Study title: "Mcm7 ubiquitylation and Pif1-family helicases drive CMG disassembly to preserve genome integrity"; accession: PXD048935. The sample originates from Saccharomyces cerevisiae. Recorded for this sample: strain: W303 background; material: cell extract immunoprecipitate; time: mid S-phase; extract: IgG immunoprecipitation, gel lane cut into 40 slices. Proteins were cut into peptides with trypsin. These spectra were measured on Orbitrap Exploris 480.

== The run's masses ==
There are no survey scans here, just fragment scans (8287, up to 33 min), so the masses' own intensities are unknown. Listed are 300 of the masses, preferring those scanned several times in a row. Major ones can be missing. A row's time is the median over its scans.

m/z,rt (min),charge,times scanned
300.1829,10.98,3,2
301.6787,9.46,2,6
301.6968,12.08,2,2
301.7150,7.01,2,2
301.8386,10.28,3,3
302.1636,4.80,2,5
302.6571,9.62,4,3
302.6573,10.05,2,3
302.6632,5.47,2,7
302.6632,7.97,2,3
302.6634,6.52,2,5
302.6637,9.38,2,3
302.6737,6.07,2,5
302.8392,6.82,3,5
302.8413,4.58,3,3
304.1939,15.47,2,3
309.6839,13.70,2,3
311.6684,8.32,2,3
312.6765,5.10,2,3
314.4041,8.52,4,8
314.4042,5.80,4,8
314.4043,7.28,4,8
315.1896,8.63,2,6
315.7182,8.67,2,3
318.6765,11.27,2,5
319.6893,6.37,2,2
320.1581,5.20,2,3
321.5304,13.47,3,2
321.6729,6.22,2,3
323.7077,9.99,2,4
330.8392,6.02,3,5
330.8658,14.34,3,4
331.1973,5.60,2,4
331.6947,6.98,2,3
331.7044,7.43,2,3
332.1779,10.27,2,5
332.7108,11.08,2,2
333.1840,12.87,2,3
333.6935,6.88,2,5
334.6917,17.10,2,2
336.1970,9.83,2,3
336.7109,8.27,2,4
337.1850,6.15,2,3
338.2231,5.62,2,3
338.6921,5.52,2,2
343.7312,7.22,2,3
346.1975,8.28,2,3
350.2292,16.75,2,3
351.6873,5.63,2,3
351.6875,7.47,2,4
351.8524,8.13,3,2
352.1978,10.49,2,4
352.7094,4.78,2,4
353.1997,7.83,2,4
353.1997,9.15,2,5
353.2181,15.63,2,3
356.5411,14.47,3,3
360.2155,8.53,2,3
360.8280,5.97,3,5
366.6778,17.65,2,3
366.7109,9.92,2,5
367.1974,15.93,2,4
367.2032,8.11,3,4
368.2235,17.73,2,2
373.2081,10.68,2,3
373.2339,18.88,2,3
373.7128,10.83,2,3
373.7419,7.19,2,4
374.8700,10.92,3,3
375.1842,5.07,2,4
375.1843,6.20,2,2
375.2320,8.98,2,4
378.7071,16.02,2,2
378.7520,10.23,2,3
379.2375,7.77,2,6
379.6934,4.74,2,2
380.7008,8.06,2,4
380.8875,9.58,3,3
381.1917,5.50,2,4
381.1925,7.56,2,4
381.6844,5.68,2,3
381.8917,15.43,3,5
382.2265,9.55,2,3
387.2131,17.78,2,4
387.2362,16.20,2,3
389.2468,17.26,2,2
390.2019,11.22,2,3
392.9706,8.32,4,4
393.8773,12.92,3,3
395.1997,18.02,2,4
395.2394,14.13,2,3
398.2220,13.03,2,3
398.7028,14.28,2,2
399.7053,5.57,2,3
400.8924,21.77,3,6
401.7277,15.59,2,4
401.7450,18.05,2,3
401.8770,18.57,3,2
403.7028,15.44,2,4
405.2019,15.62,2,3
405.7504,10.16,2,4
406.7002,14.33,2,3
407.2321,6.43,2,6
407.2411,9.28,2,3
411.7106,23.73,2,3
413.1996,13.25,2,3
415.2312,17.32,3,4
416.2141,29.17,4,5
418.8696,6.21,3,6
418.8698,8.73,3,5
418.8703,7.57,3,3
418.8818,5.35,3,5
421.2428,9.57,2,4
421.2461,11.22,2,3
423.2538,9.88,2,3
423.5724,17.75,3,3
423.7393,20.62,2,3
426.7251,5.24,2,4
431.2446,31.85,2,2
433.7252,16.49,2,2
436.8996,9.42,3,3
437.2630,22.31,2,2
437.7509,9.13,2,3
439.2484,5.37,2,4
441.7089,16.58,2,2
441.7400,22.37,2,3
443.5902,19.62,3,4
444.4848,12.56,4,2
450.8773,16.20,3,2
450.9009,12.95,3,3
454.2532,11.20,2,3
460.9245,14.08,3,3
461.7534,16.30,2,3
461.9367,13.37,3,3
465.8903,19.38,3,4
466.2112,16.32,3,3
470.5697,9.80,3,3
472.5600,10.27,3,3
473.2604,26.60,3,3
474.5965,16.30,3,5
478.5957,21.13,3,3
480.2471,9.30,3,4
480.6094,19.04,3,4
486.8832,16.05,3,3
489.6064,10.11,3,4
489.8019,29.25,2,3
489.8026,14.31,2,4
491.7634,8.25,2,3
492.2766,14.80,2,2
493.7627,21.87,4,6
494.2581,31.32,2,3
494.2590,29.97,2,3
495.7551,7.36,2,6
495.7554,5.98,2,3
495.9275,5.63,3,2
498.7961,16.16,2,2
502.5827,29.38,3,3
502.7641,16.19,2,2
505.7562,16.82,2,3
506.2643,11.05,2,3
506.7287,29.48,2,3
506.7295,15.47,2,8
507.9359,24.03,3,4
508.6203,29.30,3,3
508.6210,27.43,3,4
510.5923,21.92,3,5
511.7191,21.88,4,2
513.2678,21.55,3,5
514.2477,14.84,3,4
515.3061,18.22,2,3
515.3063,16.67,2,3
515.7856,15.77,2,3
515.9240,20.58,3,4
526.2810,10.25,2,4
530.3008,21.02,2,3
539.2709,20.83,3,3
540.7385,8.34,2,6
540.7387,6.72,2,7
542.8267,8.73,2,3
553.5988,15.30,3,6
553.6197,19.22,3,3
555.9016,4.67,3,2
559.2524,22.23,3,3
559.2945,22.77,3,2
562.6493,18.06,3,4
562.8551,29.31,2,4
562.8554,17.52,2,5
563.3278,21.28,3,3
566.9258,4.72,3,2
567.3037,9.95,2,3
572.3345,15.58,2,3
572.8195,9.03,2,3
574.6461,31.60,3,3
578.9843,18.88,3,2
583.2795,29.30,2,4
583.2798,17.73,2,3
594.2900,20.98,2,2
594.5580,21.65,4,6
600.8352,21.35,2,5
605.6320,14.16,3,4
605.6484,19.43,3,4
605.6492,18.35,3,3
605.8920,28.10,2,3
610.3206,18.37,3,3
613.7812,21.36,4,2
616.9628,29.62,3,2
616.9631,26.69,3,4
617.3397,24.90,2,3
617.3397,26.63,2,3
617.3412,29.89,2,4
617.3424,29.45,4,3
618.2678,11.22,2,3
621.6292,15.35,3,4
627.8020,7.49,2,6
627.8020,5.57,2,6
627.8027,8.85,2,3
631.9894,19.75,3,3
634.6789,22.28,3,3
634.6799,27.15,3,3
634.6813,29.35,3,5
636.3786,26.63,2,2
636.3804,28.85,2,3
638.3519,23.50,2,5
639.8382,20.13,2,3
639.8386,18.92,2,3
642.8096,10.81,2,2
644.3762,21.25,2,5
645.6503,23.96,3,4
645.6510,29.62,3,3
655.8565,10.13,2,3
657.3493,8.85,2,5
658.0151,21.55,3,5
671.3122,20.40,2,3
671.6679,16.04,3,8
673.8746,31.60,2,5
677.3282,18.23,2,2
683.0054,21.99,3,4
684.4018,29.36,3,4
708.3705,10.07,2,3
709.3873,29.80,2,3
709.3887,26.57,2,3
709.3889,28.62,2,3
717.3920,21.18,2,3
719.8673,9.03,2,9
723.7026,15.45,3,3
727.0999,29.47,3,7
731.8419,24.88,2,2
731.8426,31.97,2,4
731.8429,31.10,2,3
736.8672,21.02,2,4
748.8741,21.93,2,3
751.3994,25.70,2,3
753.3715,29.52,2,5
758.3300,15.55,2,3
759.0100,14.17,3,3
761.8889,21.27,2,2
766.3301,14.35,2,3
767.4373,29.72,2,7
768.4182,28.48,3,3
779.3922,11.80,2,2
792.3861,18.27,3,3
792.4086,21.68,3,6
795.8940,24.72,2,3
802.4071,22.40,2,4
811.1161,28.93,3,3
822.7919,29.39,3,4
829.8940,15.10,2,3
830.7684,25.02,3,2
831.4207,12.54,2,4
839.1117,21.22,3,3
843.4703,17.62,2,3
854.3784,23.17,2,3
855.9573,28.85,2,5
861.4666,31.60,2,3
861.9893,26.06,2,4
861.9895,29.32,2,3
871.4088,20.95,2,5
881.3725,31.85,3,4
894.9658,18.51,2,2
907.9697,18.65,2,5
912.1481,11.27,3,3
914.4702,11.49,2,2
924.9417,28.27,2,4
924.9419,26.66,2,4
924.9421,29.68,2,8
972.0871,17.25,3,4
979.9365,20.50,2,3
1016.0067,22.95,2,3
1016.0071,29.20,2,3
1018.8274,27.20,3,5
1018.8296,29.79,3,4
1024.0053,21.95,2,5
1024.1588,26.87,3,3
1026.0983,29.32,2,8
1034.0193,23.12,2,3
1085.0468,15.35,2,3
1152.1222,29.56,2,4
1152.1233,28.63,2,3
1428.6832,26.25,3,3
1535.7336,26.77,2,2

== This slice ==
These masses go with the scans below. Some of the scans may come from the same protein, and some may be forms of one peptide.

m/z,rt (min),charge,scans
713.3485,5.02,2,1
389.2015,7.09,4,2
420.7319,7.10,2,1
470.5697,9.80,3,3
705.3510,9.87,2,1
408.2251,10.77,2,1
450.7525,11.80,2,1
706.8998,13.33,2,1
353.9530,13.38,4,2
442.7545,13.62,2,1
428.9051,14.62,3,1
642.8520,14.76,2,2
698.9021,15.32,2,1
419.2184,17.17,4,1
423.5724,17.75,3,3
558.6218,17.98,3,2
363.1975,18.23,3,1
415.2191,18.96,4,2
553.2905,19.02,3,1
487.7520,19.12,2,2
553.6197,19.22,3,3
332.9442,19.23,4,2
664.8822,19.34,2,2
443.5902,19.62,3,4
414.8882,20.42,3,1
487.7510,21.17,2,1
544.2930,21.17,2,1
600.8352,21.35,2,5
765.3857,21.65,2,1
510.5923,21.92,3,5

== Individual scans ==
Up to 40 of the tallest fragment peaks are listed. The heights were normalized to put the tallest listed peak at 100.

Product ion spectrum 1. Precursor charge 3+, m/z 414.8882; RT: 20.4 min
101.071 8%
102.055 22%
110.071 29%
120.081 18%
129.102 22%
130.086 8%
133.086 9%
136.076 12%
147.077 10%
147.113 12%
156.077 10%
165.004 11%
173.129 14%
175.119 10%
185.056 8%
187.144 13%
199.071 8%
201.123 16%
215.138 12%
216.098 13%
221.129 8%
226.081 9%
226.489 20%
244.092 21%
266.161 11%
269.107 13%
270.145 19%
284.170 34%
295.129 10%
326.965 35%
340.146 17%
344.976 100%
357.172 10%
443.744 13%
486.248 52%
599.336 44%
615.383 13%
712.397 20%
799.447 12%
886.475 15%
Peak assignments: 147.113 (y1), 284.170 (y2), 486.248 (y4), 599.336 (y5), 799.447 (y7), 886.475 (y8), 443.744 (y8(2+)), 244.092 (b2), 357.172 (b3), 129.102 (y1-H2O), 130.086 (y1-NH3), 266.161 (y2-H2O), 226.081 (b2-H2O), 340.146 (b3-NH3), 216.098 (a2), 102.055 (Imm-E), 110.071 (Imm-H)
Best hit: NEISSLLAMHK
Confidence: firm
Source protein: Cell division control protein 53 (CDC53, Q12018)

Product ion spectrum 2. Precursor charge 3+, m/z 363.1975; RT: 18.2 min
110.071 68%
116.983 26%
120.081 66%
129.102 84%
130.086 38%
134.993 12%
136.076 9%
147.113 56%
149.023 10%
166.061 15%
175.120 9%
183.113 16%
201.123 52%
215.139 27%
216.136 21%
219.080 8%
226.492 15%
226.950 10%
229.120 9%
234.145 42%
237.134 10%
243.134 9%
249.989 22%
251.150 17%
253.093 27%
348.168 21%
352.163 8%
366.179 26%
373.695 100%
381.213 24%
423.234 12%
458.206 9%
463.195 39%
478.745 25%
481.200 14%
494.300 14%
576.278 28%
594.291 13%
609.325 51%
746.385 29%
Peak assignments: 147.113 (y1), 234.145 (y2), 381.213 (y3), 494.300 (y4), 609.325 (y5), 746.385 (y6), 373.695 (y6(2+)), 423.234 (y7(2+)), 243.134 (b2), 594.291 (b5), 129.102 (y1-H2O), 130.086 (y1-NH3), 216.136 (y2-H2O), 478.745 (y8-H2O(2+)), 576.278 (b5-H2O), 215.139 (a2), 201.123 (int EV-CO), 229.120 (int EV), 237.134 (int VH), 253.093 (int HD), 348.168 (int EVH-H2O), 352.163 (int VHD), 366.179 (int EVH), 110.071 (Imm-H), 120.081 (Imm-F)
Best hit: LEVHDIFSK
Confidence: firm
Source protein: Cell division control protein 53 (CDC53, Q12018)

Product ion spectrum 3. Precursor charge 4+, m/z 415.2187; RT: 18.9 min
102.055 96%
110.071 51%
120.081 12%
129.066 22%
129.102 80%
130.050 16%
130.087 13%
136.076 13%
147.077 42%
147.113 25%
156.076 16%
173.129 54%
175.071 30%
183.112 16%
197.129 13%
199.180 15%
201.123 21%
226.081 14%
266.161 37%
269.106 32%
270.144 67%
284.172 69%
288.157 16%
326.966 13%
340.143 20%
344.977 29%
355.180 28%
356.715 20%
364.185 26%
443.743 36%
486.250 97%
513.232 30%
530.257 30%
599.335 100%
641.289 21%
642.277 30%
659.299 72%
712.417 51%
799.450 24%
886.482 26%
Relative to scan 1, this peptide measures about 415.20 Da heavier. The peaks in common include that scan's y1, y2, y4, y5, y7, y8 and y8(2+). Shifted by that mass: scan 1's b2 to 659.299 (b6 here).
Peak assignments: 147.113 (y1), 284.172 (y2), 486.250 (y4), 599.335 (y5), 712.417 (y6), 356.715 (y6(2+)), 799.450 (y7), 886.482 (y8), 443.743 (y8(2+)), 530.257 (b5), 659.299 (b6), 129.102 (y1-H2O), 130.087 (y1-NH3), 266.161 (y2-H2O), 270.144 (b3-NH3), 513.232 (b5-NH3), 641.289 (b6-H2O), 642.277 (b6-NH3), 147.077 (int SS-CO), 173.129 (int IS-CO), 175.071 (int SS), 183.112 (int IS-H2O), 201.123 (int IS), 269.106 (int MH), 288.157 (int ISS), 340.143 (int AMH), 102.055 (Imm-E), 110.071 (Imm-H)
Best hit: KTGENEISSLLAMHK
Confidence: firm
Source protein: Cell division control protein 53 (CDC53, Q12018)

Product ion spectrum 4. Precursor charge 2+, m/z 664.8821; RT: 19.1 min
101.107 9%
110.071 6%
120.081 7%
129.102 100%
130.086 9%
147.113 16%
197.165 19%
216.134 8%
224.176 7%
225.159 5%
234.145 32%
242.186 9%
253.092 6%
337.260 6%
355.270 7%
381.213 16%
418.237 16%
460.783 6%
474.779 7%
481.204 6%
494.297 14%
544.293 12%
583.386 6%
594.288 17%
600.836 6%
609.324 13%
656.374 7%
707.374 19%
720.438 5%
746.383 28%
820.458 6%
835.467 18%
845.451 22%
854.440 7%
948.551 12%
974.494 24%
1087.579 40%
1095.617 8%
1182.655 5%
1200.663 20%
Relative to scan 2, the neutral mass is about 241.18 Da heavier. Recurring here: that scan's y1, y2, y3, y4, y5 and y6. Shifted by that mass: that scan's b5 to 835.467 (b7 here).
Peak assignments: 147.113 (y1), 234.145 (y2), 381.213 (y3), 494.297 (y4), 609.324 (y5), 746.383 (y6), 845.451 (y7), 974.494 (y8), 1087.579 (y9), 544.293 (y9(2+)), 1200.663 (y10), 600.836 (y10(2+)), 242.186 (b2), 355.270 (b3), 583.386 (b5), 720.438 (b6), 835.467 (b7), 418.237 (b7(2+)), 948.551 (b8), 474.779 (b8(2+)), 1095.617 (b9), 1182.655 (b10), 129.102 (y1-H2O), 130.086 (y1-NH3), 216.134 (y2-H2O), 224.176 (b2-H2O), 225.159 (b2-NH3), 337.260 (b3-H2O), 101.107 (a1), 656.374 (precursor-NH3(2+)), 253.092 (int HD), 481.204 (int EVHD), 110.071 (Imm-H), 120.081 (Imm-F)
Best hit: KLLEVHDIFSK
Confidence: firm
Source protein: Cell division control protein 53 (CDC53, Q12018)

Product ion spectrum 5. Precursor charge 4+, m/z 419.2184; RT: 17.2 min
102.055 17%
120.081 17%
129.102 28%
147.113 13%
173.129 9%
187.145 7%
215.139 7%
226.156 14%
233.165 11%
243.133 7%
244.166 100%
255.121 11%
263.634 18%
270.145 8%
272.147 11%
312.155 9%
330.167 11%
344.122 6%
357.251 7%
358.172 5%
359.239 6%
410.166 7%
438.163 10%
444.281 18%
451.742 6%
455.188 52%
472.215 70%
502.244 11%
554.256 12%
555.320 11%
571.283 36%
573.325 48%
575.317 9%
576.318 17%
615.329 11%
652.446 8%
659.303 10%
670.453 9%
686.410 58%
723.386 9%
Relative to scan 3, the neutral mass is about 16.00 Da heavier. The peaks in common include scan 3's b6 and y1. Moved by the same mass, divided by the ion's charge: that scan's y4 to 502.244, y5 to 615.329, y8(2+) to 451.742.
Peak assignments: 147.113 (y1), 502.244 (y4), 615.329 (y5), 451.742 (y8(2+)), 659.303 (b6), 129.102 (y1-H2O), 270.145 (b3-NH3), 102.055 (Imm-E)
Best hit: KTGENEISSLLAM[Oxidation]HK
Confidence: good
Source protein: Cell division control protein 53 (CDC53, Q12018)

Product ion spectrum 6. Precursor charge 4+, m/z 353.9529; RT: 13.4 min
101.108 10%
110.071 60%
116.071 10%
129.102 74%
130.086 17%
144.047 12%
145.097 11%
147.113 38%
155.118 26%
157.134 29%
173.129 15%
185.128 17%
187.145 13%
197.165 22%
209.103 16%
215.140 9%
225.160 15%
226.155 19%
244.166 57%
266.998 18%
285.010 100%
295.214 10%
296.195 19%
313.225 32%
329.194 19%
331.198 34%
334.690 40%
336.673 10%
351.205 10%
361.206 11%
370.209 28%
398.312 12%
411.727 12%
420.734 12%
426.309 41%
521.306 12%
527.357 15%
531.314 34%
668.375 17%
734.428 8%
Peak assignments: 147.113 (y1), 244.166 (y2), 331.198 (y3), 531.314 (y5), 668.375 (y6), 334.690 (y6(2+)), 370.209 (y7(2+)), 420.734 (y8(2+)), 313.225 (b3), 426.309 (b4), 129.102 (y1-H2O), 130.086 (y1-NH3), 226.155 (y2-H2O), 361.206 (y7-H2O(2+)), 411.727 (y8-H2O(2+)), 225.160 (b2-NH3), 295.214 (b3-H2O), 296.195 (b3-NH3), 101.108 (a1), 398.312 (a4), 157.134 (int LA-CO), 185.128 (int LA), 209.103 (int AH), 110.071 (Imm-H)
Best hit: KLALM[Oxidation]TAHSLSPK
Confidence: firm
Source protein: Cell division control protein 53 (CDC53, Q12018)

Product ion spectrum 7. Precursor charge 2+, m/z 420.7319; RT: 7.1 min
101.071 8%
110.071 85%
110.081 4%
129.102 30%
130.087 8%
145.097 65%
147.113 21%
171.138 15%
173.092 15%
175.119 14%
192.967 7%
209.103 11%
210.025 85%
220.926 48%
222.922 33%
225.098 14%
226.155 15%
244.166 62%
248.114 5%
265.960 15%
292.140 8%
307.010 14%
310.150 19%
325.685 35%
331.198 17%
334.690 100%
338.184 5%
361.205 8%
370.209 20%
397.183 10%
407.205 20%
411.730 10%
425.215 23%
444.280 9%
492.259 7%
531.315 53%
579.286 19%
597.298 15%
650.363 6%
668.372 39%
Against scan 6, the neutral mass is about 572.33 Da lighter. Shared peaks include that scan's y1, y2, y3, y5, y6, y6(2+) and y7(2+).
Peak assignments: 147.113 (y1), 244.166 (y2), 331.198 (y3), 444.280 (y4), 531.315 (y5), 668.372 (y6), 334.690 (y6(2+)), 370.209 (y7(2+)), 173.092 (b2), 310.150 (b3), 397.183 (b4), 597.298 (b6), 129.102 (y1-H2O), 130.087 (y1-NH3), 226.155 (y2-H2O), 650.363 (y6-H2O), 325.685 (y6-H2O(2+)), 361.205 (y7-H2O(2+)), 292.140 (b3-H2O), 492.259 (b5-H2O), 579.286 (b6-H2O), 145.097 (a2), 411.730 (precursor-H2O(2+)), 209.103 (int AH), 225.098 (int HS), 338.184 (int HSL), 425.215 (int HSLS), 110.071 (Imm-H)
Best hit: TAHSLSPK
Confidence: firm
Source protein: Cell division control protein 53 (CDC53, Q12018)

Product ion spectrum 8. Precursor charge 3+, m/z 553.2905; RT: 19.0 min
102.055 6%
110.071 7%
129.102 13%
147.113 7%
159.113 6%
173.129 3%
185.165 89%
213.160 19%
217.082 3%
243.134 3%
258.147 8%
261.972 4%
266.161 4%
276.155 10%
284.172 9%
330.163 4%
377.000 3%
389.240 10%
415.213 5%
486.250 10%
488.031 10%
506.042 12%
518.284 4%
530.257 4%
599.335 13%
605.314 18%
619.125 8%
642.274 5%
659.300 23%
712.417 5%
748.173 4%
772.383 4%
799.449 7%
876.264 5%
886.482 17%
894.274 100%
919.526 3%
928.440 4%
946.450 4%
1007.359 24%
Same neutral mass as scan 3, in a different charge state and at about the same time. Recurring here: that scan's b6, y1, y2, y4, y5, y6, y7 and y8.
Peak assignments: 147.113 (y1), 284.172 (y2), 415.213 (y3), 486.250 (y4), 599.335 (y5), 712.417 (y6), 799.449 (y7), 886.482 (y8), 530.257 (b5), 659.300 (b6), 772.383 (b7), 946.450 (b9), 129.102 (y1-H2O), 266.161 (y2-H2O), 642.274 (b6-NH3), 928.440 (b9-H2O), 330.163 (int EIS), 102.055 (Imm-E), 110.071 (Imm-H)
Best hit: KTGENEISSLLAMHK
Confidence: firm
Source protein: Cell division control protein 53 (CDC53, Q12018)

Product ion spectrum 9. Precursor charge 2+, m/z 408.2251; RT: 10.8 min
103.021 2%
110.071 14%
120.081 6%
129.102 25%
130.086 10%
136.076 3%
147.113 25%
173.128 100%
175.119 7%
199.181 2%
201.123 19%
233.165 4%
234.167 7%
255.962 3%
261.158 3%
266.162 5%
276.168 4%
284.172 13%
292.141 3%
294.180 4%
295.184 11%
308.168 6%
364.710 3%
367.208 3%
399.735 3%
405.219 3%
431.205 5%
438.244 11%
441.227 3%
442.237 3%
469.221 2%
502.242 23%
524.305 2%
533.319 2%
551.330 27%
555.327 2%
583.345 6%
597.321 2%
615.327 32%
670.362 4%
Compared with scan 5, this peptide measures about 858.41 Da lighter. The peaks in common include scan 5's y1, y4 and y5.
Peak assignments: 147.113 (y1), 284.172 (y2), 431.205 (y3), 502.242 (y4), 615.327 (y5), 308.168 (y5(2+)), 364.710 (y6(2+)), 201.123 (b2), 129.102 (y1-H2O), 130.086 (y1-NH3), 266.162 (y2-H2O), 367.208 (y3-CH4SO), 438.244 (y4-CH4SO), 551.330 (y5-CH4SO), 276.168 (y5-CH4SO(2+)), 173.128 (a2), 469.221 (int LAM[Oxidation]H), 110.071 (Imm-H)
Best hit: SLLAM[Oxidation]HK
Confidence: firm
Source protein: Cell division control protein 53 (CDC53, Q12018)

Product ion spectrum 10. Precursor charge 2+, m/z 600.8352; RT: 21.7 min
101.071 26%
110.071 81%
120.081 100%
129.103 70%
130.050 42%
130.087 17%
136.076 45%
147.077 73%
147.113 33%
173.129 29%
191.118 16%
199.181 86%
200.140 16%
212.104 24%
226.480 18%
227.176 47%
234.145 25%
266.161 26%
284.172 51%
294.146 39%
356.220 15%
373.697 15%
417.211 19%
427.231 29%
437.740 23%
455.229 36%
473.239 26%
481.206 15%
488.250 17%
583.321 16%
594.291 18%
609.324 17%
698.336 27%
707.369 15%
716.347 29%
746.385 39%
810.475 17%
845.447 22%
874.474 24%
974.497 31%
Against scan 2, this peptide measures about 113.09 Da heavier. Recurring here: scan 2's y1, y2, y5, y6 and y6(2+). Shifted by that mass: that scan's b2 to 356.220 (b3 here), b5 to 707.369 (b6 here).
Peak assignments: 147.113 (y1), 234.145 (y2), 609.324 (y5), 746.385 (y6), 373.697 (y6(2+)), 845.447 (y7), 974.497 (y8), 227.176 (b2), 356.220 (b3), 707.369 (b6), 129.103 (y1-H2O), 130.087 (y1-NH3), 199.181 (a2), 481.206 (int EVHD), 110.071 (Imm-H), 120.081 (Imm-F)
Best hit: LLEVHDIFSK
Confidence: firm
Source protein: Cell division control protein 53 (CDC53, Q12018)

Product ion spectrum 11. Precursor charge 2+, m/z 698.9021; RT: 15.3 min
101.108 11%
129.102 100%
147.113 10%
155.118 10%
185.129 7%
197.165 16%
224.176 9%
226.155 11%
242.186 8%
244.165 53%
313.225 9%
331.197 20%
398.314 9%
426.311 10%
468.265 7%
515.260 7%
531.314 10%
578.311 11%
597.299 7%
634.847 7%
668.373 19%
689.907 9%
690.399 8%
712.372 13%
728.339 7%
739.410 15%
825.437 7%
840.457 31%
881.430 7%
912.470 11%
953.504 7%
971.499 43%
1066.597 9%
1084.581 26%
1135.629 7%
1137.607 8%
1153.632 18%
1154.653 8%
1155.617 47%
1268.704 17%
Compared with scan 6, this peptide measures about 15.99 Da lighter. The peaks in common include that scan's b3, b4, y1, y2, y3, y5 and y6.
Peak assignments: 147.113 (y1), 244.165 (y2), 331.197 (y3), 531.314 (y5), 668.373 (y6), 739.410 (y7), 840.457 (y8), 971.499 (y9), 1084.581 (y10), 1155.617 (y11), 578.311 (y11(2+)), 1268.704 (y12), 634.847 (y12(2+)), 242.186 (b2), 313.225 (b3), 426.311 (b4), 1066.597 (b10), 1153.632 (b11), 129.102 (y1-H2O), 226.155 (y2-H2O), 1137.607 (y11-H2O), 224.176 (b2-H2O), 468.265 (b9-H2O(2+)), 1135.629 (b11-H2O), 101.108 (a1), 398.314 (a4), 185.129 (int LA)
Best hit: KLALMTAHSLSPK
Confidence: firm
Source protein: Cell division control protein 53 (CDC53, Q12018)

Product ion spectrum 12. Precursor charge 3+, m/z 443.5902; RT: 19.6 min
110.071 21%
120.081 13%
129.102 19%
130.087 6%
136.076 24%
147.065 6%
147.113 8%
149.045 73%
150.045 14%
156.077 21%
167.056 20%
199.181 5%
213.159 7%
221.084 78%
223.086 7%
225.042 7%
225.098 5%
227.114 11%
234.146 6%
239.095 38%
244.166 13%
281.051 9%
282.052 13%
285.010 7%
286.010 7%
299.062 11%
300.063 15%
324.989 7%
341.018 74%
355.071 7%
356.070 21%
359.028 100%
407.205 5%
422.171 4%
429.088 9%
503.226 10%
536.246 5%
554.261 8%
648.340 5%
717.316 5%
Peak assignments: 147.113 (y1), 234.146 (y2), 129.102 (y1-H2O), 130.087 (y1-NH3), 110.071 (Imm-H), 120.081 (Imm-F)
Best hit: KLLEVHDIFSK
Confidence: tentative
Source protein: Cell division control protein 53 (CDC53, Q12018), if the peptide is right

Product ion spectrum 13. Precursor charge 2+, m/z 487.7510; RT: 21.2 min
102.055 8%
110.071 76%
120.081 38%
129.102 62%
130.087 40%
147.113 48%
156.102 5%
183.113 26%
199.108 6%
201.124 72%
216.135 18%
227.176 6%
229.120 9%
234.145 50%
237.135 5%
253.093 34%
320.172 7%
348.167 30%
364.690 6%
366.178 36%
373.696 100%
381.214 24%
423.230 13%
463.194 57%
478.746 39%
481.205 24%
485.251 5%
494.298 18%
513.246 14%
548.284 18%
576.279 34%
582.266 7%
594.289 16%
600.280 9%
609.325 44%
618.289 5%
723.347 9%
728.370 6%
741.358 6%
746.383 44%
Compared with scan 2, the neutral mass is about 113.08 Da lighter. Recurring here: scan 2's y1, y2, y3, y4, y5, y6, y6(2+) and y7(2+). Moved by the same mass: that scan's b5 to 481.205 (b4 here).
Peak assignments: 147.113 (y1), 234.145 (y2), 381.214 (y3), 494.298 (y4), 609.325 (y5), 746.383 (y6), 373.696 (y6(2+)), 423.230 (y7(2+)), 229.120 (b2), 366.178 (b3), 481.205 (b4), 594.289 (b5), 741.358 (b6), 129.102 (y1-H2O), 130.087 (y1-NH3), 216.135 (y2-H2O), 728.370 (y6-H2O), 364.690 (y6-H2O(2+)), 348.167 (b3-H2O), 463.194 (b4-H2O), 576.279 (b5-H2O), 723.347 (b6-H2O), 102.055 (a1), 201.124 (a2), 478.746 (precursor-H2O(2+)), 237.135 (int VH), 253.093 (int HD), 513.246 (int HDIF), 110.071 (Imm-H), 120.081 (Imm-F)
Best hit: EVHDIFSK
Confidence: firm
Source protein: Cell division control protein 53 (CDC53, Q12018)

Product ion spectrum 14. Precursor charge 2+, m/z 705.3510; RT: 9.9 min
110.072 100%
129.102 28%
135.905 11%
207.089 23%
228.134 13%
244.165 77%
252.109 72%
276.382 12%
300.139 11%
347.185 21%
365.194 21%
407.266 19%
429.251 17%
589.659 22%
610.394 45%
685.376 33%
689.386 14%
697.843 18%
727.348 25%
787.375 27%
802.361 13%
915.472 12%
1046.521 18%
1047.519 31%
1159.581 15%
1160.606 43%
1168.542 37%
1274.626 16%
Peak assignments: 244.165 (y2), 429.251 (y4), 252.109 (b2), 365.194 (b3), 129.102 (y1-H2O), 347.185 (b3-H2O), 110.072 (Imm-H)
Best hit: HNIMKNENANPK
Confidence: good
Source protein: Cell division control protein 53 (CDC53, Q12018)

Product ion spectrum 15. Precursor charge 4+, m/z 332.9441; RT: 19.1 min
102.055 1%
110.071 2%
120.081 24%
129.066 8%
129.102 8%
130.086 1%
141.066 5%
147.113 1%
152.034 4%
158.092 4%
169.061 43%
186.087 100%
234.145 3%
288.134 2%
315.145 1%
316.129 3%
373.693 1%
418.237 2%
The same neutral mass as scan 4, at another charge and at about the same time. The peaks in common include that scan's b7(2+), y1 and y2.
Peak assignments: 147.113 (y1), 234.145 (y2), 373.693 (y6(2+)), 418.237 (b7(2+)), 129.102 (y1-H2O), 130.086 (y1-NH3), 102.055 (Imm-E), 110.071 (Imm-H), 120.081 (Imm-F)
Best hit: KLLEVHDIFSK
Confidence: good
Source protein: Cell division control protein 53 (CDC53, Q12018)

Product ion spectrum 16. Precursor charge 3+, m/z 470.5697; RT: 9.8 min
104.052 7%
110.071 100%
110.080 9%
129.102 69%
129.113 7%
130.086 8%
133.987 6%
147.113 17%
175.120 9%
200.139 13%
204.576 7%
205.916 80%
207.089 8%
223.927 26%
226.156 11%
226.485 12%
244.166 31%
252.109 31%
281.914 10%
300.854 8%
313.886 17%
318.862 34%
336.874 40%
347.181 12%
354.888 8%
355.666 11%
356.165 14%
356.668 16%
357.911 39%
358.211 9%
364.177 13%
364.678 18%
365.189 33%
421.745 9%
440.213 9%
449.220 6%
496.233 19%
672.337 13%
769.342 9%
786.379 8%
The same neutral mass as scan 14, at another charge and at about the same time. The peaks in common include scan 14's b2, b3 and y2.
Peak assignments: 147.113 (y1), 244.166 (y2), 358.211 (y3), 672.337 (y6), 786.379 (y7), 252.109 (b2), 365.189 (b3), 496.233 (b4), 129.102 (y1-H2O), 130.086 (y1-NH3), 226.156 (y2-H2O), 769.342 (y7-NH3), 449.220 (y8-NH3(2+)), 347.181 (b3-H2O), 104.052 (Imm-M), 110.071 (Imm-H)
Best hit: HNIMKNENANPK
Confidence: firm
Source protein: Cell division control protein 53 (CDC53, Q12018)

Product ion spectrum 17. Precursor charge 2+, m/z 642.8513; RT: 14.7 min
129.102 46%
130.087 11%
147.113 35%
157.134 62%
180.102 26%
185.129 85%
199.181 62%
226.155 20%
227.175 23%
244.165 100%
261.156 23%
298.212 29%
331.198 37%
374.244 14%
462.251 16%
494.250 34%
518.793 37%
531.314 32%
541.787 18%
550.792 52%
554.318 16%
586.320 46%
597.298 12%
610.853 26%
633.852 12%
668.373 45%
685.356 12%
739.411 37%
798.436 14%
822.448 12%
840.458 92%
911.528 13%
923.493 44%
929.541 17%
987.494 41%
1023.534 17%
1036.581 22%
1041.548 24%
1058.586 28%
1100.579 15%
Against scan 6, this peptide measures about 128.09 Da lighter. The peaks in common include that scan's y1, y2, y3, y5 and y6. Moved by the same mass: that scan's b3 to 185.129 (b2 here), b4 to 298.212 (b3 here).
Peak assignments: 147.113 (y1), 244.165 (y2), 331.198 (y3), 531.314 (y5), 668.373 (y6), 739.411 (y7), 840.458 (y8), 987.494 (y9), 494.250 (y9(2+)), 1100.579 (y10), 550.792 (y10(2+)), 185.129 (b2), 298.212 (b3), 1041.548 (b10), 129.102 (y1-H2O), 130.087 (y1-NH3), 226.155 (y2-H2O), 822.448 (y8-H2O), 923.493 (y9-CH4SO), 462.251 (y9-CH4SO(2+)), 1036.581 (y10-CH4SO), 518.793 (y10-CH4SO(2+)), 541.787 (y10-H2O(2+)), 1023.534 (b10-H2O), 157.134 (a2), 610.853 (precursor-CH4SO(2+)), 633.852 (precursor-H2O(2+))
Best hit: LALM[Oxidation]TAHSLSPK
Confidence: firm
Source protein: Cell division control protein 53 (CDC53, Q12018)

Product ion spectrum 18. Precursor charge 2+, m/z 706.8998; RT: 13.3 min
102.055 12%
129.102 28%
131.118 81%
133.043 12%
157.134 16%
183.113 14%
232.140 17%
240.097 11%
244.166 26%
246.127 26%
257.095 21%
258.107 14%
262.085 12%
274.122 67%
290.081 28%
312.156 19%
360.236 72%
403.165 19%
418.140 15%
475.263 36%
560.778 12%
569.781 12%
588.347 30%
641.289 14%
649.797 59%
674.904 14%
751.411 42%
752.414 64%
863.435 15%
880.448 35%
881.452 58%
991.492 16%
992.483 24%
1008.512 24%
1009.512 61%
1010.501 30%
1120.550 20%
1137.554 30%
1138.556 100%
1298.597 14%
Peak assignments: 244.166 (y2), 129.102 (y1-H2O), 674.904 (precursor-CH4SO(2+))
Best hit: KLALM[Oxidation]TAHSLSPK
Confidence: tentative
Source protein: Cell division control protein 53 (CDC53, Q12018), if the peptide is right
Likely also present: LC[Carbamidomethyl]EQEYLDGRK (2+, m/z 705.84): 274.122 (b2), 360.236 (y3), 403.165 (b3), 475.263 (y4), 588.347 (y5), 751.411 (y6), 880.448 (y7), 1008.512 (y8), 1137.554 (y9)

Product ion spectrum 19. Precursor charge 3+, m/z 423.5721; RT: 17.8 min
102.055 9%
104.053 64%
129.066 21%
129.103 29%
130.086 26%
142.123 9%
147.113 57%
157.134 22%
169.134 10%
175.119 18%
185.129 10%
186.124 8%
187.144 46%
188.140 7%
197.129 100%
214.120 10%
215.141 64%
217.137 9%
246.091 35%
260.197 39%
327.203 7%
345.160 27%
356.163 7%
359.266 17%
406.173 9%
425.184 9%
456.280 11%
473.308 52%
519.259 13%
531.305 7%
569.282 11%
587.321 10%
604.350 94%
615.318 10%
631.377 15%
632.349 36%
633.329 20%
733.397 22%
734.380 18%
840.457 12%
Relative to scan 17, the neutral mass is about 15.99 Da lighter. The peaks in common include that scan's b2, y1, y5 and y8.
Peak assignments: 147.113 (y1), 531.305 (y5), 840.457 (y8), 185.129 (b2), 129.103 (y1-H2O), 130.086 (y1-NH3), 157.134 (a2), 104.053 (Imm-M)
Best hit: LALMTAHSLSPK
Confidence: good
Source protein: Cell division control protein 53 (CDC53, Q12018)

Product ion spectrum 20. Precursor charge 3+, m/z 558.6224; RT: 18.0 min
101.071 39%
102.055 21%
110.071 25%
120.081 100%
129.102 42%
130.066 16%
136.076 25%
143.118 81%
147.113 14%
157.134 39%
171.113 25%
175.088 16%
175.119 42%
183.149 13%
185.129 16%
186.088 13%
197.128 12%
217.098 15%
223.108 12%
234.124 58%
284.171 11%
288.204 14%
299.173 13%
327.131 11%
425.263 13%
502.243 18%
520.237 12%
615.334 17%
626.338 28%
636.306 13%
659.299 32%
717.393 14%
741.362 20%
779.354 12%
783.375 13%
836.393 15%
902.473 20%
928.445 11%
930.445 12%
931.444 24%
Same neutral mass as scan 5, in a different charge state. Recurring here: that scan's b6, y1, y4 and y5.
Peak assignments: 147.113 (y1), 284.171 (y2), 502.243 (y4), 615.334 (y5), 902.473 (y8), 659.299 (b6), 129.102 (y1-H2O), 928.445 (b9-H2O), 102.055 (Imm-E), 110.071 (Imm-H)
Best hit: KTGENEISSLLAM[Oxidation]HK
Confidence: good
Source protein: Cell division control protein 53 (CDC53, Q12018)

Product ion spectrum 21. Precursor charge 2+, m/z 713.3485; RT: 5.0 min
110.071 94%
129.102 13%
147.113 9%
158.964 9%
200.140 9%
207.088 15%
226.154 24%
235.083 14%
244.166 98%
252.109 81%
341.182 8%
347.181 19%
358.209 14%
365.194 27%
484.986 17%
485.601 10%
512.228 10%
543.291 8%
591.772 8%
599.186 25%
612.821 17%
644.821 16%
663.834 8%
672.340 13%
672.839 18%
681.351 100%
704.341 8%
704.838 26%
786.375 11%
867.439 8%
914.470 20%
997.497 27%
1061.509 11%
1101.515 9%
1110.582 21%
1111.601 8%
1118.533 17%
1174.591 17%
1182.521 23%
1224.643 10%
Compared with scan 14, this peptide measures about 15.99 Da heavier. The peaks in common include scan 14's b2, b3 and y2.
Peak assignments: 147.113 (y1), 244.166 (y2), 358.209 (y3), 543.291 (y5), 786.375 (y7), 914.470 (y8), 1061.509 (y9), 1174.591 (y10), 644.821 (y11(2+)), 252.109 (b2), 365.194 (b3), 512.228 (b4), 591.772 (b10(2+)), 129.102 (y1-H2O), 226.154 (y2-H2O), 341.182 (y3-NH3), 1224.643 (y11-CH4SO), 612.821 (y11-CH4SO(2+)), 235.083 (b2-NH3), 347.181 (b3-H2O), 1118.533 (b10-CH4SO), 681.351 (precursor-CH4SO(2+)), 704.341 (precursor-H2O(2+)), 704.838 (precursor-NH3(2+)), 110.071 (Imm-H)
Best hit: HNIM[Oxidation]KNENANPK
Confidence: firm
Source protein: Cell division control protein 53 (CDC53, Q12018)

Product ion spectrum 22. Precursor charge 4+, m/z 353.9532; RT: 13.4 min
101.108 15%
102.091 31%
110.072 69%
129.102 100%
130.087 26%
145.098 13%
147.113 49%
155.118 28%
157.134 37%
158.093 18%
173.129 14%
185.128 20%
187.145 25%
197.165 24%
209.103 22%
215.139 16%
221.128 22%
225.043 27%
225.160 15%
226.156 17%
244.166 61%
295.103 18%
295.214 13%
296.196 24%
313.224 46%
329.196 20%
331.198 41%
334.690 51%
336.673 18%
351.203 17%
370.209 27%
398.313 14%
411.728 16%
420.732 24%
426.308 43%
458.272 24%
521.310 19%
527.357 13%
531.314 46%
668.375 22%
The same precursor as scan 6 and at about the same time. Shared peaks include that scan's y1, y2, y3, y5, y6, y6(2+), y7(2+) and y8(2+).
Peak assignments: 147.113 (y1), 244.166 (y2), 331.198 (y3), 531.314 (y5), 668.375 (y6), 334.690 (y6(2+)), 370.209 (y7(2+)), 420.732 (y8(2+)), 313.224 (b3), 426.308 (b4), 129.102 (y1-H2O), 130.087 (y1-NH3), 226.156 (y2-H2O), 411.728 (y8-H2O(2+)), 225.160 (b2-NH3), 295.214 (b3-H2O), 296.196 (b3-NH3), 101.108 (a1), 398.313 (a4), 157.134 (int LA-CO), 185.128 (int LA), 209.103 (int AH), 110.072 (Imm-H)
Best hit: KLALM[Oxidation]TAHSLSPK
Confidence: firm
Source protein: Cell division control protein 53 (CDC53, Q12018)

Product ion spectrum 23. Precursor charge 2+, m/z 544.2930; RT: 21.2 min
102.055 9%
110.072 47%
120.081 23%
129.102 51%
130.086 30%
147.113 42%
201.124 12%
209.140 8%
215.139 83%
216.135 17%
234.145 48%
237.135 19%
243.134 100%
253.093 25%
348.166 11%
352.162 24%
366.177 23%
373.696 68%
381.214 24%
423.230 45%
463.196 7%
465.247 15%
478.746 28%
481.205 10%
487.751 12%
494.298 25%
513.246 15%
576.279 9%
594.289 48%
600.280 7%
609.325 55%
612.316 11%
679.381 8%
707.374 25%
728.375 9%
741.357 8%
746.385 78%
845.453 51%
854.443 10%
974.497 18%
The same neutral mass as scan 2, in a different charge state, but 3 min later. The peaks in common include scan 2's y1, y2, y3, y4, y5, y6, y6(2+) and y7(2+).
Peak assignments: 147.113 (y1), 234.145 (y2), 381.214 (y3), 494.298 (y4), 609.325 (y5), 746.385 (y6), 373.696 (y6(2+)), 845.453 (y7), 423.230 (y7(2+)), 974.497 (y8), 487.751 (y8(2+)), 243.134 (b2), 594.289 (b5), 707.374 (b6), 854.443 (b7), 129.102 (y1-H2O), 130.086 (y1-NH3), 216.135 (y2-H2O), 728.375 (y6-H2O), 478.746 (y8-H2O(2+)), 576.279 (b5-H2O), 215.139 (a2), 679.381 (a6), 209.140 (int VH-CO), 237.135 (int VH), 253.093 (int HD), 348.166 (int EVH-H2O), 352.162 (int VHD), 366.177 (int EVH), 465.247 (int VHDI), 481.205 (int EVHD), 513.246 (int HDIF), 102.055 (Imm-E), 110.072 (Imm-H), 120.081 (Imm-F)
Best hit: LEVHDIFSK
Confidence: firm
Source protein: Cell division control protein 53 (CDC53, Q12018)

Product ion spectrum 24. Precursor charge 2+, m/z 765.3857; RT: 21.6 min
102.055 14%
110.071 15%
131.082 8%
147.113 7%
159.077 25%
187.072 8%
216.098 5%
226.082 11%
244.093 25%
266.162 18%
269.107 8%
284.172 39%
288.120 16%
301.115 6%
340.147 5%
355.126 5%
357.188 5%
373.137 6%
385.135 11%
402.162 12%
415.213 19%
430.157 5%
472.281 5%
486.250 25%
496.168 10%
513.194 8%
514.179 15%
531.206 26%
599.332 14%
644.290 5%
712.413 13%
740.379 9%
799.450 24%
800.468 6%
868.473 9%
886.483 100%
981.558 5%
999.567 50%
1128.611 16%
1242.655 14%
Against scan 3, the neutral mass is about 128.09 Da lighter. Shared peaks include that scan's y1, y2, y4, y5, y6, y7 and y8. Moved by the same mass: scan 3's b5 to 402.162 (b4 here), b6 to 531.206 (b5 here).
Peak assignments: 147.113 (y1), 284.172 (y2), 415.213 (y3), 486.250 (y4), 599.332 (y5), 712.413 (y6), 799.450 (y7), 886.483 (y8), 999.567 (y9), 1128.611 (y10), 1242.655 (y11), 159.077 (b2), 288.120 (b3), 402.162 (b4), 531.206 (b5), 644.290 (b6), 266.162 (y2-H2O), 868.473 (y8-H2O), 981.558 (y9-H2O), 385.135 (b4-NH3), 513.194 (b5-H2O), 514.179 (b5-NH3), 131.082 (a2), 187.072 (int GE), 216.098 (int EN-CO), 226.082 (int EN-H2O), 244.093 (int EN), 269.107 (int MH), 301.115 (int GEN), 340.147 (int AMH), 355.126 (int ENE-H2O), 373.137 (int ENE), 430.157 (int GENE), 102.055 (Imm-E), 110.071 (Imm-H)
Best hit: TGENEISSLLAMHK
Confidence: firm
Source protein: Cell division control protein 53 (CDC53, Q12018)

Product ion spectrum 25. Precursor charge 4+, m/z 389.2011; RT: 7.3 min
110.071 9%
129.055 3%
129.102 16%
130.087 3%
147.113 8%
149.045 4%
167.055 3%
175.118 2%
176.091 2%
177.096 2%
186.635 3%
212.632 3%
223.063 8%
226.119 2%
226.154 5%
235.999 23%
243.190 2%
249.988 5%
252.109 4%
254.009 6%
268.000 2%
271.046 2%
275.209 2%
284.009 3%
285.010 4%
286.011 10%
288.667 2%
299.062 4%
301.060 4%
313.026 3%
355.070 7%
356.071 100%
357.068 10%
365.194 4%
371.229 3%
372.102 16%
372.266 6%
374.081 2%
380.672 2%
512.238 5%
Relative to scan 21, this peptide measures about 128.09 Da heavier. The peaks in common include that scan's b2, b3, b4 and y1. Shifted by that mass: that scan's y2 to 372.266 (y3 here).
Peak assignments: 147.113 (y1), 275.209 (y2), 372.266 (y3), 186.635 (y3(2+)), 252.109 (b2), 365.194 (b3), 512.238 (b4), 129.102 (y1-H2O), 130.087 (y1-NH3), 110.071 (Imm-H)
Best hit: HNIM[Oxidation]KNENANPKK
Confidence: good
Source protein: Cell division control protein 53 (CDC53, Q12018)

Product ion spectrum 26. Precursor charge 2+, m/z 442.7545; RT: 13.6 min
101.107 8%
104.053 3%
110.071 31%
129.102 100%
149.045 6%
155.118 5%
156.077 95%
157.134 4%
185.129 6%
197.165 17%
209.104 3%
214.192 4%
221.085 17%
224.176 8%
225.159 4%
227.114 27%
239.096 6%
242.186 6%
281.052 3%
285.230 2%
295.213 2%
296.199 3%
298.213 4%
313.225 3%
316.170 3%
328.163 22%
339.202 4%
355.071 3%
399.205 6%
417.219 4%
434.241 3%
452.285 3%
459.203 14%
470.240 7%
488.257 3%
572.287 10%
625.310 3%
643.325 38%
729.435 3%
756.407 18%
Against scan 11, this peptide measures about 512.30 Da lighter. The peaks in common include scan 11's b2 and b3. Moved by the same mass: scan 11's y6 to 156.077 (y1 here), y7 to 227.114 (y2 here), y8 to 328.163 (y3 here), y9 to 459.203 (y4 here), y10 to 572.287 (y5 here).
Peak assignments: 156.077 (y1), 227.114 (y2), 328.163 (y3), 459.203 (y4), 572.287 (y5), 643.325 (y6), 756.407 (y7), 242.186 (b2), 313.225 (b3), 729.435 (b7), 209.104 (y2-H2O), 625.310 (y6-H2O), 224.176 (b2-H2O), 225.159 (b2-NH3), 295.213 (b3-H2O), 296.199 (b3-NH3), 101.107 (a1), 214.192 (a2), 285.230 (a3), 434.241 (precursor-NH3(2+)), 157.134 (int LA-CO), 185.129 (int LA), 298.213 (int LAL), 316.170 (int ALM), 417.219 (int ALMT), 104.053 (Imm-M), 110.071 (Imm-H)
Best hit: KLALMTAH
Confidence: firm
Source protein: Cell division control protein 53 (CDC53, Q12018)

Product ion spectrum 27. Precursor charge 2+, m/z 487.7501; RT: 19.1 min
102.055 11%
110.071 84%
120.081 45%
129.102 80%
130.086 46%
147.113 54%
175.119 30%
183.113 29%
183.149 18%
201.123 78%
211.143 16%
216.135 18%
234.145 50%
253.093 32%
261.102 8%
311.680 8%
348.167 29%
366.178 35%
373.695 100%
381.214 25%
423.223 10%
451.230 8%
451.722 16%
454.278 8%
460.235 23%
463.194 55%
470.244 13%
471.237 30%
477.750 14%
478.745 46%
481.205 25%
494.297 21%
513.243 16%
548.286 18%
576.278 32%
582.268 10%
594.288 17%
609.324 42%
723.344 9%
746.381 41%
Same precursor as scan 13, but 2 min earlier. Recurring here: scan 13's b5, y1, y2, y3, y4, y5, y6 and y6(2+).
Peak assignments: 147.113 (y1), 234.145 (y2), 381.214 (y3), 494.297 (y4), 609.324 (y5), 746.381 (y6), 373.695 (y6(2+)), 366.178 (b3), 481.205 (b4), 594.288 (b5), 129.102 (y1-H2O), 130.086 (y1-NH3), 216.135 (y2-H2O), 348.167 (b3-H2O), 463.194 (b4-H2O), 576.278 (b5-H2O), 723.344 (b6-H2O), 102.055 (a1), 201.123 (a2), 478.745 (precursor-H2O(2+)), 253.093 (int HD), 513.243 (int HDIF), 110.071 (Imm-H), 120.081 (Imm-F)
Best hit: EVHDIFSK
Confidence: firm
Source protein: Cell division control protein 53 (CDC53, Q12018)

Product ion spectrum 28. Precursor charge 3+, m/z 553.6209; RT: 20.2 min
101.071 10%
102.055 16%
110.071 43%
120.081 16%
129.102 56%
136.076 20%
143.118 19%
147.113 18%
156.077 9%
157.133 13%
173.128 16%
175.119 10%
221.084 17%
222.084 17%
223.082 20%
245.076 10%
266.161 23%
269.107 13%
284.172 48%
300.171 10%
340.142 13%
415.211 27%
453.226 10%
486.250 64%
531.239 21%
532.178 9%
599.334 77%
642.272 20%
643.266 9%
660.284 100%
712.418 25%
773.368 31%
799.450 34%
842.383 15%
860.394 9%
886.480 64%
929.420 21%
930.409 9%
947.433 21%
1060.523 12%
Compared with scan 8, this peptide measures about 0.99 Da heavier. The peaks in common include scan 8's y1, y2, y3, y4, y5, y6, y7 and y8. Shifted by that mass: that scan's b5 to 531.239, b6 to 660.284, b7 to 773.368, b9 to 947.433.
Peak assignments: 147.113 (y1), 284.172 (y2), 415.211 (y3), 486.250 (y4), 599.334 (y5), 300.171 (y5(2+)), 712.418 (y6), 799.450 (y7), 886.480 (y8), 531.239 (b5), 660.284 (b6), 773.368 (b7), 860.394 (b8), 947.433 (b9), 1060.523 (b10), 129.102 (y1-H2O), 266.161 (y2-H2O), 642.272 (b6-H2O), 842.383 (b8-H2O), 929.420 (b9-H2O), 930.409 (b9-NH3), 245.076 (int EN[Deamidated]), 269.107 (int MH), 340.142 (int AMH), 453.226 (int LAMH), 102.055 (Imm-E), 110.071 (Imm-H)
Best hit: KTGEN[Deamidated]EISSLLAMHK
Confidence: good
Source protein: Cell division control protein 53 (CDC53, Q12018)

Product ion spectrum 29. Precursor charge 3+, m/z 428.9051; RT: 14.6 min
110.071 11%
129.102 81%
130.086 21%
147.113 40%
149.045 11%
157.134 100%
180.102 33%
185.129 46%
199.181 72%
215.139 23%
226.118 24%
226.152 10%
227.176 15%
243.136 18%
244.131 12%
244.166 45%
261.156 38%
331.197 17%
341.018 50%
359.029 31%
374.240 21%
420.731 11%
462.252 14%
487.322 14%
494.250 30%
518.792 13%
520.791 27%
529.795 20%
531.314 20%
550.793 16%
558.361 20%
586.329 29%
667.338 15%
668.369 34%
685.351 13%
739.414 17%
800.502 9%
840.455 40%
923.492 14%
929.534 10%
Same neutral mass as scan 17, at another charge and at about the same time. Shared peaks include that scan's y2, y3, y5, y6, y7, y8, y9(2+) and y10(2+).
Peak assignments: 147.113 (y1), 244.166 (y2), 331.197 (y3), 531.314 (y5), 668.369 (y6), 739.414 (y7), 840.455 (y8), 420.731 (y8(2+)), 494.250 (y9(2+)), 550.793 (y10(2+)), 185.129 (b2), 129.102 (y1-H2O), 130.086 (y1-NH3), 923.492 (y9-CH4SO), 462.252 (y9-CH4SO(2+)), 518.792 (y10-CH4SO(2+)), 157.134 (a2), 110.071 (Imm-H)
Best hit: LALM[Oxidation]TAHSLSPK
Confidence: firm
Source protein: Cell division control protein 53 (CDC53, Q12018)
Likely also present: LLEENKAILNK (3+, m/z 428.92): 227.176 (b2), 261.156 (y2), 374.240 (y3), 487.322 (y4), 558.361 (y5), 800.502 (y7)

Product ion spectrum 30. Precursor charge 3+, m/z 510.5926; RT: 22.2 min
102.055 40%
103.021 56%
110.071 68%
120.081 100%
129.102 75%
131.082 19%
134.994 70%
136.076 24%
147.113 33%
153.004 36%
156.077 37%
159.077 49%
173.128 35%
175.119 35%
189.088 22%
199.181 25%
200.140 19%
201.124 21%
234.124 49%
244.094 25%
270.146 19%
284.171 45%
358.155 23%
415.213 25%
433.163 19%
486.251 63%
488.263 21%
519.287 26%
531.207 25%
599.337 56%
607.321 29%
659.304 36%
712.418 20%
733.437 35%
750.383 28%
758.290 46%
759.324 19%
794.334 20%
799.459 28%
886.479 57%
Same neutral mass as scan 24, in a different charge state. Shared peaks include that scan's y1, y2, y3, y4, y5, y6, y7 and y8.
Peak assignments: 147.113 (y1), 284.171 (y2), 415.213 (y3), 486.251 (y4), 599.337 (y5), 712.418 (y6), 799.459 (y7), 886.479 (y8), 159.077 (b2), 531.207 (b5), 129.102 (y1-H2O), 131.082 (a2), 102.055 (Imm-E), 110.071 (Imm-H)
Best hit: TGENEISSLLAMHK
Confidence: firm
Source protein: Cell division control protein 53 (CDC53, Q12018)

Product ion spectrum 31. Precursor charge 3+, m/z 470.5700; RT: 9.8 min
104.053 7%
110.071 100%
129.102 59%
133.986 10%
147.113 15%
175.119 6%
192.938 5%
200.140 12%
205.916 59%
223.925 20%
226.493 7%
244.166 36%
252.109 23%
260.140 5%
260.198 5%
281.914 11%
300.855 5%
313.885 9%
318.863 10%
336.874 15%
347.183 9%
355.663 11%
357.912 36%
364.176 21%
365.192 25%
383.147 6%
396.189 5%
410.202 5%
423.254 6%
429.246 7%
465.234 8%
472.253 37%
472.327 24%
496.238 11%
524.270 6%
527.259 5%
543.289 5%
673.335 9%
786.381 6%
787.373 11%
Same neutral mass as scan 14, in a different charge state and at about the same time. The peaks in common include that scan's b2, b3, y2 and y4.
Peak assignments: 147.113 (y1), 244.166 (y2), 429.246 (y4), 543.289 (y5), 786.381 (y7), 252.109 (b2), 365.192 (b3), 496.238 (b4), 129.102 (y1-H2O), 347.183 (b3-H2O), 104.053 (Imm-M), 110.071 (Imm-H)
Best hit: HNIMKNENANPK
Confidence: firm
Source protein: Cell division control protein 53 (CDC53, Q12018)

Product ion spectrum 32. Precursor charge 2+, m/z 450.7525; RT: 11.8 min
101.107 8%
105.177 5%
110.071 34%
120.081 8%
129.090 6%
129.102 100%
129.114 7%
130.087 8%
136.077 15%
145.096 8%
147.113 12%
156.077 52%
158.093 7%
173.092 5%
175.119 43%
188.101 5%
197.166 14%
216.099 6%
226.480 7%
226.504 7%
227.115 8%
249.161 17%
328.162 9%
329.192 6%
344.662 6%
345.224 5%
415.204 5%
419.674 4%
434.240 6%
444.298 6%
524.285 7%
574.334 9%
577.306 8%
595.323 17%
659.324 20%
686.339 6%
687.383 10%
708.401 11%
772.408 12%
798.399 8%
Against scan 26, this peptide measures about 16.00 Da heavier. Shared peaks include that scan's y1, y2 and y3. Shifted by that mass: that scan's y6 to 659.324, y7 to 772.408.
Peak assignments: 156.077 (y1), 227.115 (y2), 328.162 (y3), 659.324 (y6), 772.408 (y7), 524.285 (y5-CH4SO), 595.323 (y6-CH4SO), 329.192 (b6-NH3(2+)), 101.107 (a1), 110.071 (Imm-H)
Best hit: KLALM[Oxidation]TAH
Confidence: firm
Source protein: Cell division control protein 53 (CDC53, Q12018)

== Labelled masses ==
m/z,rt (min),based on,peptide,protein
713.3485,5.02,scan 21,HNIM[Oxidation]KNENANPK,CDC53
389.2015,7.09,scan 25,HNIM[Oxidation]KNENANPKK,CDC53
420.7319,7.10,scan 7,TAHSLSPK,CDC53
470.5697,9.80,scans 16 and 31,HNIMKNENANPK,CDC53
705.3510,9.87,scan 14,HNIMKNENANPK,CDC53
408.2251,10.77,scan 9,SLLAM[Oxidation]HK,CDC53
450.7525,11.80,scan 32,KLALM[Oxidation]TAH,CDC53
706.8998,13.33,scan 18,KLALM[Oxidation]TAHSLSPK (uncertain),"CDC53, if the peptide is right"
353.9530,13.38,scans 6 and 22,KLALM[Oxidation]TAHSLSPK,CDC53
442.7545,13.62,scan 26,KLALMTAH,CDC53
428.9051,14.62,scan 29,LALM[Oxidation]TAHSLSPK,CDC53
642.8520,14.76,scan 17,LALM[Oxidation]TAHSLSPK,CDC53
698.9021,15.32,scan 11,KLALMTAHSLSPK,CDC53
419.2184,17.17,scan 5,KTGENEISSLLAM[Oxidation]HK,CDC53
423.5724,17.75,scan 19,LALMTAHSLSPK,CDC53
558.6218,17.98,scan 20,KTGENEISSLLAM[Oxidation]HK,CDC53
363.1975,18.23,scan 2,LEVHDIFSK,CDC53
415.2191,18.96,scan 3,KTGENEISSLLAMHK,CDC53
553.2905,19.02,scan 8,KTGENEISSLLAMHK,CDC53
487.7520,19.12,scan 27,EVHDIFSK,CDC53
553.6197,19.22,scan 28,KTGEN[Deamidated]EISSLLAMHK,CDC53
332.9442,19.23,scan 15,KLLEVHDIFSK,CDC53
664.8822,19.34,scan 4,KLLEVHDIFSK,CDC53
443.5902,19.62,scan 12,KLLEVHDIFSK (uncertain),"CDC53, if the peptide is right"
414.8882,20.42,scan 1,NEISSLLAMHK,CDC53
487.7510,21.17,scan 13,EVHDIFSK,CDC53
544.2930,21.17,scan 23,LEVHDIFSK,CDC53
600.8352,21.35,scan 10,LLEVHDIFSK,CDC53
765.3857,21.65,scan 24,TGENEISSLLAMHK,CDC53
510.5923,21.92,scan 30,TGENEISSLLAMHK,CDC53

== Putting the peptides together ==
- Scans 1, 2, 3, 4, 5, 6, 7, 8, 9, 10, 11, 13, 14, 15, 16, 17, 19, 20, 21, 22, 23, 24, 25, 26, 27, 28, 29, 30, 31 and 32: 14 peptides of Cell division control protein 53 (CDC53, Q12018). These scans cover residues 338-377 and 382-392 of its 815 residues. Scans 12 and 18 may belong here too.